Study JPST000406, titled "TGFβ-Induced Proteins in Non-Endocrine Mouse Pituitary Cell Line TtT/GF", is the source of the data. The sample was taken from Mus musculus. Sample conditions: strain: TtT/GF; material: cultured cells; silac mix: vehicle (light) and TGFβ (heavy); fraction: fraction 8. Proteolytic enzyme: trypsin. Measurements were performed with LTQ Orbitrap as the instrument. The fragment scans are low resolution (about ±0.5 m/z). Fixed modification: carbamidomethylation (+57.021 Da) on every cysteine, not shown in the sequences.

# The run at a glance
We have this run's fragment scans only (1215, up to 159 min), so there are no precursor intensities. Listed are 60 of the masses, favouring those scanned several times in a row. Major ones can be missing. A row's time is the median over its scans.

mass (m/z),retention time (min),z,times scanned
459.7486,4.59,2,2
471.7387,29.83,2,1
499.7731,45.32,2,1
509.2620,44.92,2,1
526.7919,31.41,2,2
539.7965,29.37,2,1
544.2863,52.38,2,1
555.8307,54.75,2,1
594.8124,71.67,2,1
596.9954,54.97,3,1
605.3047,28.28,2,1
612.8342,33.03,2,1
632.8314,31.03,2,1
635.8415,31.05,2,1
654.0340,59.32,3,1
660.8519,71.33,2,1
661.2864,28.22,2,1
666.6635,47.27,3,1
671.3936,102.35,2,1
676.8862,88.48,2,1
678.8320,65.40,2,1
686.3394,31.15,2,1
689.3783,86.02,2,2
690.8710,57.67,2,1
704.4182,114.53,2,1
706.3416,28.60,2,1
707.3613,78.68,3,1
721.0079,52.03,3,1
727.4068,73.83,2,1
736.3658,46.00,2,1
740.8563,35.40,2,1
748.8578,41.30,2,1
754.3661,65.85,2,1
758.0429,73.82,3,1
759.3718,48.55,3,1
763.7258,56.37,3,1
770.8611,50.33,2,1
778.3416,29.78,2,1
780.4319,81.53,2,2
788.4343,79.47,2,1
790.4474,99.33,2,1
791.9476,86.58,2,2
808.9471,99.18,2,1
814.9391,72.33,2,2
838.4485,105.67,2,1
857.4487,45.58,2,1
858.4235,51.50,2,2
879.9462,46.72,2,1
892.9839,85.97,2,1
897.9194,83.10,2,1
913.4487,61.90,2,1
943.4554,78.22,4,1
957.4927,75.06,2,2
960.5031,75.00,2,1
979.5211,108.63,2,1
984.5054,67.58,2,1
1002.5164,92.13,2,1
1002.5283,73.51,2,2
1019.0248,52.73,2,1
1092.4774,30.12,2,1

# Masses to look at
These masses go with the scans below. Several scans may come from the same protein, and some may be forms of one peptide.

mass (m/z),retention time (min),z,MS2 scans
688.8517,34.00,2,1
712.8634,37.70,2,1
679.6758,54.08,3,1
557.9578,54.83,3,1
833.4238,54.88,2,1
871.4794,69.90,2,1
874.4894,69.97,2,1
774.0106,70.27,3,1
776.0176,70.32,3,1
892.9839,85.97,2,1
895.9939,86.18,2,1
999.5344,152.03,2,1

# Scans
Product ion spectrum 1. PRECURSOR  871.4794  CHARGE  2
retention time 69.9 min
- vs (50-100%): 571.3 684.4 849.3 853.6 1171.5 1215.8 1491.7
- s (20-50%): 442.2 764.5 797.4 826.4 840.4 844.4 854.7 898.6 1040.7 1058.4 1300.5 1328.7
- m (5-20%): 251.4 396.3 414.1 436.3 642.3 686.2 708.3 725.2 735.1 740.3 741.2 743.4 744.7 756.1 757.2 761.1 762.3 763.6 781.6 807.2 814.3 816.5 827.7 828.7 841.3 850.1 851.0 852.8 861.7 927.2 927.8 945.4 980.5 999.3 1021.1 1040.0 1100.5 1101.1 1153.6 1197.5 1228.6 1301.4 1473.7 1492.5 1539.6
Best candidate: IHYLDTTTLIEPVAR (prob. 99%)
Annotation: y4 at 442.2 | y5 at 571.3 | y6 at 684.4 | y7 at 797.4 | y8 at 898.6 | y9 at 999.3 | y10 at 1100.5 | y11 at 1215.8 | y12 at 1328.7 | y13 at 1491.7 | b3 at 414.1 | b5 at 642.3 | b6 at 743.4 | b7 at 844.4 | b8 at 945.4 | b9 at 1058.4 | b10 at 1171.5 | b11 at 1300.5 | y11-H2O at 1197.5 | y13-H2O at 1473.7 | b3-H2O at 396.3 | b6-H2O at 725.2 | b7-H2O at 826.4 | b8-H2O at 927.2 | b10-H2O at 1153.6 | a7 at 816.5 | a14 at 1539.6 | b11 isotope at 1301.4 | y13 isotope at 1492.5

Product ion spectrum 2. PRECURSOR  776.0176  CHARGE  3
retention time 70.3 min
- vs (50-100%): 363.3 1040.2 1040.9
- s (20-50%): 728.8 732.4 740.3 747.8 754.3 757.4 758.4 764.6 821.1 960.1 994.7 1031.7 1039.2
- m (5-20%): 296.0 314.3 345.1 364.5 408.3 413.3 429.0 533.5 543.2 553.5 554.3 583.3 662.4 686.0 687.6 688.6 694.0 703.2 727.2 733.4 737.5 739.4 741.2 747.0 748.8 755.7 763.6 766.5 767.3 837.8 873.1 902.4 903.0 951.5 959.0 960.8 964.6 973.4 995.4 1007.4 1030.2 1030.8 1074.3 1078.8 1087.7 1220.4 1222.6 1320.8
Best candidate: SCCDYALHVDITHWNDSVK(+6.02) (prob. 99%)
Annotation: y6 at 754.3 | y9²⁺ at 553.5 | y12²⁺ at 728.8 | y14²⁺ at 821.1 | y15²⁺ at 902.4 | y16²⁺ at 960.1 | y17²⁺ at 1040.2 | y17³⁺ at 694.0 | b3 at 408.3 | b5 at 686.0 | b8 at 1007.4 | b16²⁺ at 994.7 | b18²⁺ at 1087.7 | y9-H2O³⁺ at 363.3

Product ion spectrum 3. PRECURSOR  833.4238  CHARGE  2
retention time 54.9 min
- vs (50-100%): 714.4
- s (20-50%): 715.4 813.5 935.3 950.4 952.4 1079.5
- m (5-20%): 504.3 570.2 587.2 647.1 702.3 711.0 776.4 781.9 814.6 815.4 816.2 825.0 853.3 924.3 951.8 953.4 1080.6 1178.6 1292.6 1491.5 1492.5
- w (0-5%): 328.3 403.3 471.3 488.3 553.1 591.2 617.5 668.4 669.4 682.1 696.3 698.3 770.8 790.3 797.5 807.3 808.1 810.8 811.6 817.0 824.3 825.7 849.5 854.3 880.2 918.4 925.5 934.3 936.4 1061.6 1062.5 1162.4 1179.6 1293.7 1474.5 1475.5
Best candidate: NMQNVEHVPLTLDR (prob. 99%)
Annotation: y3 at 403.3 | y4 at 504.3 | y6 at 714.4 | y7 at 813.5 | y8 at 950.4 | y9 at 1079.5 | y10 at 1178.6 | y11 at 1292.6 | y13²⁺ at 776.4 | b4 at 488.3 | b5 at 587.2 | b7 at 853.3 | b8 at 952.4 | b10 at 1162.4 | b13 at 1491.5 | y6-H2O at 696.3 | y9-H2O at 1061.6 | b4-NH3 at 471.3 | b5-NH3 at 570.2 | b6-H2O at 698.3 | b8-H2O at 934.3 | b8-NH3 at 935.3 | y12-H2O²⁺ or y12-NH3²⁺ at 702.3 | y6 isotope at 715.4 | y7 isotope at 814.6 | b7 isotope at 854.3 | b8-NH3 isotope at 936.4 | b8 isotope at 953.4 | y9 isotope at 1080.6 | y10 isotope at 1179.6 | y11 isotope at 1293.7 | b13 isotope at 1492.5

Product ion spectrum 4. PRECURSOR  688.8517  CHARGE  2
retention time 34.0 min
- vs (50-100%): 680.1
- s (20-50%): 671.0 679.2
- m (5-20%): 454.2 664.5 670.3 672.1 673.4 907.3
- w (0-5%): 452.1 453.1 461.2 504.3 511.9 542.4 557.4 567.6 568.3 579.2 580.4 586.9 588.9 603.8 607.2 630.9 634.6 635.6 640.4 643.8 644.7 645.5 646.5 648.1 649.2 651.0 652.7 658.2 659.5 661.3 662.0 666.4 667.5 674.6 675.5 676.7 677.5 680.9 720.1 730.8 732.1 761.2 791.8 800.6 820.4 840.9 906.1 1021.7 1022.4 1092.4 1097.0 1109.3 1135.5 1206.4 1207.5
Best candidate: QLLDSGVCHVDK(+6.02) (prob. 99%)
Annotation: y5 at 664.5 | y7 at 820.4 | y8 at 907.3 | y8²⁺ at 454.2 | y9 at 1022.4 | y9²⁺ at 511.9 | y10 at 1135.5 | y10²⁺ at 568.3 | b10-NH3 at 1092.4 | b11-H2O at 1206.4 | b11-NH3 at 1207.5 | prec-H2O²⁺ at 680.1

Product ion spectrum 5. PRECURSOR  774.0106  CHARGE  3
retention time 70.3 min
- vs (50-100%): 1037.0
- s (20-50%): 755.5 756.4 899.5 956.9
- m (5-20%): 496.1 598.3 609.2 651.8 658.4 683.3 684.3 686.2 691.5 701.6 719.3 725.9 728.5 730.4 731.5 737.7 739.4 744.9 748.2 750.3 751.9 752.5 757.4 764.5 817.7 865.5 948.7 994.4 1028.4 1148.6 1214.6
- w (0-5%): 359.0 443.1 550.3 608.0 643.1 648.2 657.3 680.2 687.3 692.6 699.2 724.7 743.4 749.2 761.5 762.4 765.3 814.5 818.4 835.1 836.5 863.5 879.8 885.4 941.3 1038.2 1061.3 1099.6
Relative to scan 2, the neutral mass is about 6.02 Da lighter. The peaks in common include scan 2's b5 and b16²⁺. Moved by the same mass, divided by the ion's charge: scan 2's y6 to 748.2, y9²⁺ to 550.3, y12²⁺ to 725.9, y14²⁺ to 817.7, y15²⁺ to 899.5.
Best candidate: SCCDYALHVDITHWNDSVK (prob. 99%)
Annotation: y6 at 748.2 | y7 at 885.4 | y9 at 1099.6 | y9²⁺ at 550.3 | y10 at 1214.6 | y10²⁺ at 608.0 | y12²⁺ at 725.9 | y14²⁺ at 817.7 | y15²⁺ at 899.5 | y16²⁺ at 956.9 | y17²⁺ at 1037.0 | b5 at 686.2 | b16²⁺ at 994.4 | y6-H2O at 730.4 | y6-H2O isotope at 731.5 | y6 isotope at 749.2

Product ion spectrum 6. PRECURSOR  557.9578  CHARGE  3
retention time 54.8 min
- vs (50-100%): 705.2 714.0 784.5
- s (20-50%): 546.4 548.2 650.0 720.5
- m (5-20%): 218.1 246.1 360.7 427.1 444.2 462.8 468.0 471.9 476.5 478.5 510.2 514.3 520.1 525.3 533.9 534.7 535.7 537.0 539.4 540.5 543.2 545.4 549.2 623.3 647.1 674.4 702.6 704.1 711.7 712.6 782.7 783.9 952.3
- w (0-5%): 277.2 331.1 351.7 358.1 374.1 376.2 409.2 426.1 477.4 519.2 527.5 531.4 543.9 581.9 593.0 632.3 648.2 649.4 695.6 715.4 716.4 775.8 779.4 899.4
Relative to scan 3, this peptide measures about 6.02 Da heavier. Shared peaks include that scan's b8. Moved by the same mass, divided by the ion's charge: scan 3's y3 to 409.2, y4 to 510.2, y6 to 720.5, y13²⁺ to 779.4.
Best candidate: NMQNVEHVPLTLDR(+6.02) (prob. 99%)
Annotation: y3 at 409.2 | y4 at 510.2 | y5 at 623.3 | y6 at 720.5 | y6²⁺ at 360.7 | y9²⁺ at 543.2 | y11²⁺ at 650.0 | y12²⁺ at 714.0 | y13²⁺ at 779.4 | y13³⁺ at 520.1 | b2 at 246.1 | b3 at 374.1 | b7²⁺ at 427.1 | b8 at 952.3 | b9²⁺ at 525.3 | b10²⁺ at 581.9 | b11²⁺ at 632.3 | a2 at 218.1 | b8²⁺ or y12³⁺ at 476.5

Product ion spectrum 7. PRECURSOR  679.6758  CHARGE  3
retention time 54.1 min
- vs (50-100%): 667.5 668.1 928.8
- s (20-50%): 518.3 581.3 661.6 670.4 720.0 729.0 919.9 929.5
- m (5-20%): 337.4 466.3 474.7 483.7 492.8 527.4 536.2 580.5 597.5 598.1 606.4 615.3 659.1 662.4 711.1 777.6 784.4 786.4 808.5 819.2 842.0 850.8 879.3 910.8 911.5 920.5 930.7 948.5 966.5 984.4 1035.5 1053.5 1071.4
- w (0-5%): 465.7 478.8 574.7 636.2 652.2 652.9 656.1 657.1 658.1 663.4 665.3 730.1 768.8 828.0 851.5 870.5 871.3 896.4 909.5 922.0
Best candidate: NLHQSGFSLSGTQVDEGVR(+6.02) (prob. 99%)
Annotation: y3 at 337.4 | y4 at 466.3 | y5 at 581.3 | y7 at 808.5 | y8 at 909.5 | y9 at 966.5 | b7 at 784.4 | b9 at 984.4 | b9²⁺ at 492.8 | b10 at 1071.4 | b10²⁺ at 536.2 | b12²⁺ at 615.3 | b14²⁺ at 729.0 | b15²⁺ at 786.4 | b16²⁺ at 850.8 | b18²⁺ at 928.8 | y10-H2O²⁺ at 518.3 | b12-H2O²⁺ at 606.4 | b13-H2O²⁺ at 670.4 | b14-H2O²⁺ at 720.0 | b16-H2O²⁺ at 842.0 | b18-H2O²⁺ at 919.9 | y10²⁺ or b10-H2O²⁺ at 527.4

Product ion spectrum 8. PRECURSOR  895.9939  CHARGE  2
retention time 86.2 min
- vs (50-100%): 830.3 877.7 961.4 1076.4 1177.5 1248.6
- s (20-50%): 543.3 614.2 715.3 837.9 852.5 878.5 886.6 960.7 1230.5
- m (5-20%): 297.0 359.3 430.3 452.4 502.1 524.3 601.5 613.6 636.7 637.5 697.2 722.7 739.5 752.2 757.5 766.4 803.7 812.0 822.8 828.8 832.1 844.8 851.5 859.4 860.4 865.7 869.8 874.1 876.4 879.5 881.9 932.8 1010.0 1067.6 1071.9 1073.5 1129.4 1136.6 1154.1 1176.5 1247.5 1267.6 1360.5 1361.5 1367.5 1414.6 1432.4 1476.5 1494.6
Best candidate: CVVALATDPNILNLSGK(+6.02) (prob. 99%)
Annotation: y3 at 297.0 | y5 at 524.3 | y9 at 961.4 | y10 at 1076.4 | y11 at 1177.5 | y12 at 1248.6 | y13 at 1361.5 | y15²⁺ at 766.4 | b3 at 359.3 | b4 at 430.3 | b5 at 543.3 | b6 at 614.2 | b7 at 715.3 | b8 at 830.3 | b12 at 1267.6 | b14 at 1494.6 | y12-H2O at 1230.5 | y14-H2O at 1414.6 | b7-H2O at 697.2 | b11-H2O at 1136.6

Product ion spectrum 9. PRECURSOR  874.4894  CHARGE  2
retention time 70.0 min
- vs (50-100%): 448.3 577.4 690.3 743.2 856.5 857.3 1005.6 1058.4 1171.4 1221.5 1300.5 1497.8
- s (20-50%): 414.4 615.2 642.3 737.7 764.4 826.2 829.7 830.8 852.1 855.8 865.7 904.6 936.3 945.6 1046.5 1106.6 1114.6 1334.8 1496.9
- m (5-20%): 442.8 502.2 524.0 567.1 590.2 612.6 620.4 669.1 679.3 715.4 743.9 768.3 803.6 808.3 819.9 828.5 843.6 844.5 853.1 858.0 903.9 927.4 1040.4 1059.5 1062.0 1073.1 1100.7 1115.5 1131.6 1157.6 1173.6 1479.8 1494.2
Relative to scan 1, this peptide measures about 6.02 Da heavier. Recurring here: scan 1's b3, b5, b6, b7, b8, b9, b10 and b11. Moved by the same mass: that scan's y4 to 448.3, y5 to 577.4, y6 to 690.3, y7 to 803.6, y8 to 904.6.
Best candidate: IHYLDTTTLIEPVAR(+6.02) (prob. 99%)
Annotation: y4 at 448.3 | y5 at 577.4 | y6 at 690.3 | y7 at 803.6 | y8 at 904.6 | y9 at 1005.6 | y10 at 1106.6 | y11 at 1221.5 | y12 at 1334.8 | y13 at 1497.8 | b3 at 414.4 | b5 at 642.3 | b6 at 743.2 | b7 at 844.5 | b8 at 945.6 | b9 at 1058.4 | b10 at 1171.4 | b11 at 1300.5 | b13 at 1496.9 | b8-H2O at 927.4 | a6 at 715.4 | prec-H2O²⁺ at 865.7 | b9 isotope at 1059.5

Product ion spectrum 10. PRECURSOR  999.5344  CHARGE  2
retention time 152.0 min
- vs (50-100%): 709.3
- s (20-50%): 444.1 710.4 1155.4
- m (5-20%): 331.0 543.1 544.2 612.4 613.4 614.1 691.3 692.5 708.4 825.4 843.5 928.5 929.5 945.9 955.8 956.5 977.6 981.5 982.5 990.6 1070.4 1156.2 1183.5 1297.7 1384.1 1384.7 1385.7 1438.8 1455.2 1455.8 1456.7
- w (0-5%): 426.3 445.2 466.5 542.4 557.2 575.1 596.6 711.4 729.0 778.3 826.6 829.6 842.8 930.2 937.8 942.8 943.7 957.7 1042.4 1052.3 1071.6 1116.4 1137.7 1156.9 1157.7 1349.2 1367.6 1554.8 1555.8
Best candidate: NWAAR(+6.02)QPDPMK(+6.02)FDYLK(+6.02) (prob. 30%)
Annotation: y5 at 691.3 | y6 at 825.4 | y7 at 956.5 | b9 at 1042.4 | b4-NH3 at 426.3 | b8-NH3 at 928.5 | b10-H2O at 1155.4 | prec-H2O²⁺ at 990.6 | b8-NH3 isotope at 929.5 | y7 isotope at 957.7 | b10-H2O isotope at 1156.2

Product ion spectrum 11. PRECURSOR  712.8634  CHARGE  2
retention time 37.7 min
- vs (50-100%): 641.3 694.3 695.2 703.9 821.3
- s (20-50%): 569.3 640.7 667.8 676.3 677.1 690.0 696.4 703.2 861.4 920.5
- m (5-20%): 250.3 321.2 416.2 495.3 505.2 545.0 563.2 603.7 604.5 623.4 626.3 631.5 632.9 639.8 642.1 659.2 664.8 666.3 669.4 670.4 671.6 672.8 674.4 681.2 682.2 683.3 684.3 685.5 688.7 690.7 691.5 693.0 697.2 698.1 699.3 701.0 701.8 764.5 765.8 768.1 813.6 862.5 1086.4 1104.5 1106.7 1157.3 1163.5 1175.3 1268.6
Best candidate: CTGGEVGATSALAPK(+6.02) (prob. 99%)
Annotation: y2 at 250.3 | y3 at 321.2 | y8 at 764.5 | y9 at 821.3 | y10 at 920.5 | y12 at 1106.7 | y13 at 1163.5 | y14²⁺ at 632.9 | b12 at 1104.5 | b13 at 1175.3 | y4-H2O at 416.2 | y7-NH3 at 676.3 | b12-H2O at 1086.4 | b13-H2O at 1157.3 | y5 or b5 at 505.2 | prec-H2O²⁺ at 703.9

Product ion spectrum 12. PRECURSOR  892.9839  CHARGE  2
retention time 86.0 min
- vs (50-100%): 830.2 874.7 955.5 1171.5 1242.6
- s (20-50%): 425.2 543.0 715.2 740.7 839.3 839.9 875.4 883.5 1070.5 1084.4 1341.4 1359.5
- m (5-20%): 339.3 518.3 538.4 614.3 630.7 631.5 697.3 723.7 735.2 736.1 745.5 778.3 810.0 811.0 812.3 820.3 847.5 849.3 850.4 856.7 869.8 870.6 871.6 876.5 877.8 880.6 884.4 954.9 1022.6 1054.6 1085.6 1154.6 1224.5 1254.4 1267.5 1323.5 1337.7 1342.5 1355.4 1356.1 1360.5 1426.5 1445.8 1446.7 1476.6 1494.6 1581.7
Relative to scan 8, the neutral mass is about 6.02 Da lighter. Shared peaks include that scan's b5, b6, b7, b8, b12 and b14. Shifted by that mass: that scan's y5 to 518.3, y9 to 955.5, y10 to 1070.5, y11 to 1171.5, y12 to 1242.6.
Best candidate: CVVALATDPNILNLSGK (prob. 98%)
Annotation: y5 at 518.3 | y9 at 955.5 | y10 at 1070.5 | y11 at 1171.5 | y12 at 1242.6 | y13 at 1355.4 | y14 at 1426.5 | b5 at 543.0 | b6 at 614.3 | b7 at 715.2 | b8 at 830.2 | b12 at 1267.5 | b14 at 1494.6 | b15 at 1581.7 | y12-H2O at 1224.5 | y13-H2O at 1337.7 | b7-H2O at 697.3 | b8-H2O at 812.3 | b14-H2O at 1476.6 | b11 or y11-NH3 at 1154.6 | prec-H2O²⁺ at 883.5

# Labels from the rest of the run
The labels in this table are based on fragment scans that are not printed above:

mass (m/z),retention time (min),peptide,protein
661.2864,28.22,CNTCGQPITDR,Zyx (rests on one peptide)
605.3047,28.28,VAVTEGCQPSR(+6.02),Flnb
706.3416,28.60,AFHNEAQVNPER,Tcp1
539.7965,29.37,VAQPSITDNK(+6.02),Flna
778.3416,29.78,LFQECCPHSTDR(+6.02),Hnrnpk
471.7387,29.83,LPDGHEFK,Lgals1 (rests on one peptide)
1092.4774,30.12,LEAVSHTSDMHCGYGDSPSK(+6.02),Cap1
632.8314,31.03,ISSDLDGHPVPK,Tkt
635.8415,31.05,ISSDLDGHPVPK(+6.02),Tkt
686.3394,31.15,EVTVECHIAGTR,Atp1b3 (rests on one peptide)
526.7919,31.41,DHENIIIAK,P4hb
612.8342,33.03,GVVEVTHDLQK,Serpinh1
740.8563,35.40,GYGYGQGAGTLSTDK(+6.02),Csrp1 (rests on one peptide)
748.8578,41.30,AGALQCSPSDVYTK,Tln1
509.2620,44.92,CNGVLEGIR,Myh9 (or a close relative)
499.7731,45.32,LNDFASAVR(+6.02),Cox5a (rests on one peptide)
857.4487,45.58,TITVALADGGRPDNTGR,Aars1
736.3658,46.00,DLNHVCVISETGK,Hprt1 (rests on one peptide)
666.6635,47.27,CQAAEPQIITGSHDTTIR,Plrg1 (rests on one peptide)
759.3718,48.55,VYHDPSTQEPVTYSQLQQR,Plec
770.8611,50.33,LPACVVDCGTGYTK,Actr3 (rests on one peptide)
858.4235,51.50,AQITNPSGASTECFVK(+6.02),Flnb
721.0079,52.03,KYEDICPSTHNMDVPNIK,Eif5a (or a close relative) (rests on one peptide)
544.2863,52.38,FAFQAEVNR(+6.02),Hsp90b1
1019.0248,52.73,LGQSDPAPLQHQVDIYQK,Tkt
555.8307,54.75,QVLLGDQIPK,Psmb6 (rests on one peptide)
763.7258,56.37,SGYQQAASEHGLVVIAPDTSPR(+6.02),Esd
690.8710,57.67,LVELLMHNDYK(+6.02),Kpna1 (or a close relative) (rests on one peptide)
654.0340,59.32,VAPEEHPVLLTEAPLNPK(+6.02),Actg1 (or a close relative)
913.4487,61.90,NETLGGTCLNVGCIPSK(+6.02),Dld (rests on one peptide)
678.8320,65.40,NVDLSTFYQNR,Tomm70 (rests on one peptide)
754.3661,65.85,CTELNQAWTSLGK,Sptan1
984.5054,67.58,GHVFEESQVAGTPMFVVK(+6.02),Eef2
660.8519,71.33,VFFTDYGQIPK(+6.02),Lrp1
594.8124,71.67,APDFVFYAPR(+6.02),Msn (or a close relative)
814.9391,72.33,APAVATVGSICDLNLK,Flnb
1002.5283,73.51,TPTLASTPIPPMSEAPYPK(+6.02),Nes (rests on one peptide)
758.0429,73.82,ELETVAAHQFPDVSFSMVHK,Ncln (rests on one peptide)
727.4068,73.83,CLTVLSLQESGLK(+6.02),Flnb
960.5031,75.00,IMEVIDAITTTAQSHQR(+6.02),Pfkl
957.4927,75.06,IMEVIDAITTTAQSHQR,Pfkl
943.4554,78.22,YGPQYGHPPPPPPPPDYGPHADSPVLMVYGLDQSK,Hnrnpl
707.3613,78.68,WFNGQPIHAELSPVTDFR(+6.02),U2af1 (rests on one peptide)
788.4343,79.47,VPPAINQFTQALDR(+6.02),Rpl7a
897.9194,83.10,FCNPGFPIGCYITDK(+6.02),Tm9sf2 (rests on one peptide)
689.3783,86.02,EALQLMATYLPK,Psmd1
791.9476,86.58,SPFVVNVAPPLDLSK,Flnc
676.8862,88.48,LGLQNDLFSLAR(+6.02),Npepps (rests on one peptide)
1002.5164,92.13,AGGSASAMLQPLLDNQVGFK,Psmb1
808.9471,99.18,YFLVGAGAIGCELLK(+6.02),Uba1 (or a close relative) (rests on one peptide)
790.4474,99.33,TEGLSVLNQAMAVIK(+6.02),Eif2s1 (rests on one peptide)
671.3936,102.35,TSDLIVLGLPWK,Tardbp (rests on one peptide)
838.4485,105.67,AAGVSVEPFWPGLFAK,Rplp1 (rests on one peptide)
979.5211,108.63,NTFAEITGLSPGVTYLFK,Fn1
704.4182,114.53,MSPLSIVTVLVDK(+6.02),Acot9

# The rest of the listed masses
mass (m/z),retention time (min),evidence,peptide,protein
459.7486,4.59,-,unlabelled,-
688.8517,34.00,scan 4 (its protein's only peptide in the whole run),QLLDSGVCHVDK(+6.02),Kank2 (rests on one peptide)
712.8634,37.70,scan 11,CTGGEVGATSALAPK(+6.02),Rpl12
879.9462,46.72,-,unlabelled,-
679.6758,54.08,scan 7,NLHQSGFSLSGTQVDEGVR(+6.02),Dpysl3
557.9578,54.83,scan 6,NMQNVEHVPLTLDR(+6.02),Psmb1
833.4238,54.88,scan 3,NMQNVEHVPLTLDR,Psmb1
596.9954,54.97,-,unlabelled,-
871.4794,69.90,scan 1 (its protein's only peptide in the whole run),IHYLDTTTLIEPVAR,Crk (rests on one peptide)
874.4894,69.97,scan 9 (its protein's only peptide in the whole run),IHYLDTTTLIEPVAR(+6.02),Crk (rests on one peptide)
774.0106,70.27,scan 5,SCCDYALHVDITHWNDSVK,Dpysl3
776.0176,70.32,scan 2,SCCDYALHVDITHWNDSVK(+6.02),Dpysl3
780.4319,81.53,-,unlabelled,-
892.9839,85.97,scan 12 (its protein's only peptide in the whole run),CVVALATDPNILNLSGK,Dhrs1 (rests on one peptide)
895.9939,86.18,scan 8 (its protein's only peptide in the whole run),CVVALATDPNILNLSGK(+6.02),Dhrs1 (rests on one peptide)
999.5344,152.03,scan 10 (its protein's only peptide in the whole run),NWAAR(+6.02)QPDPMK(+6.02)FDYLK(+6.02) (only a guess),"Ndufaf5, if the peptide is right (rests on one peptide)"

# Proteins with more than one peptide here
- Scans 2, 5 and 7: 2 peptides of Dihydropyrimidinase-related protein 3 (Dpysl3, Q62188). These scans cover residues 131-149 and 532-550 of its 570 residues.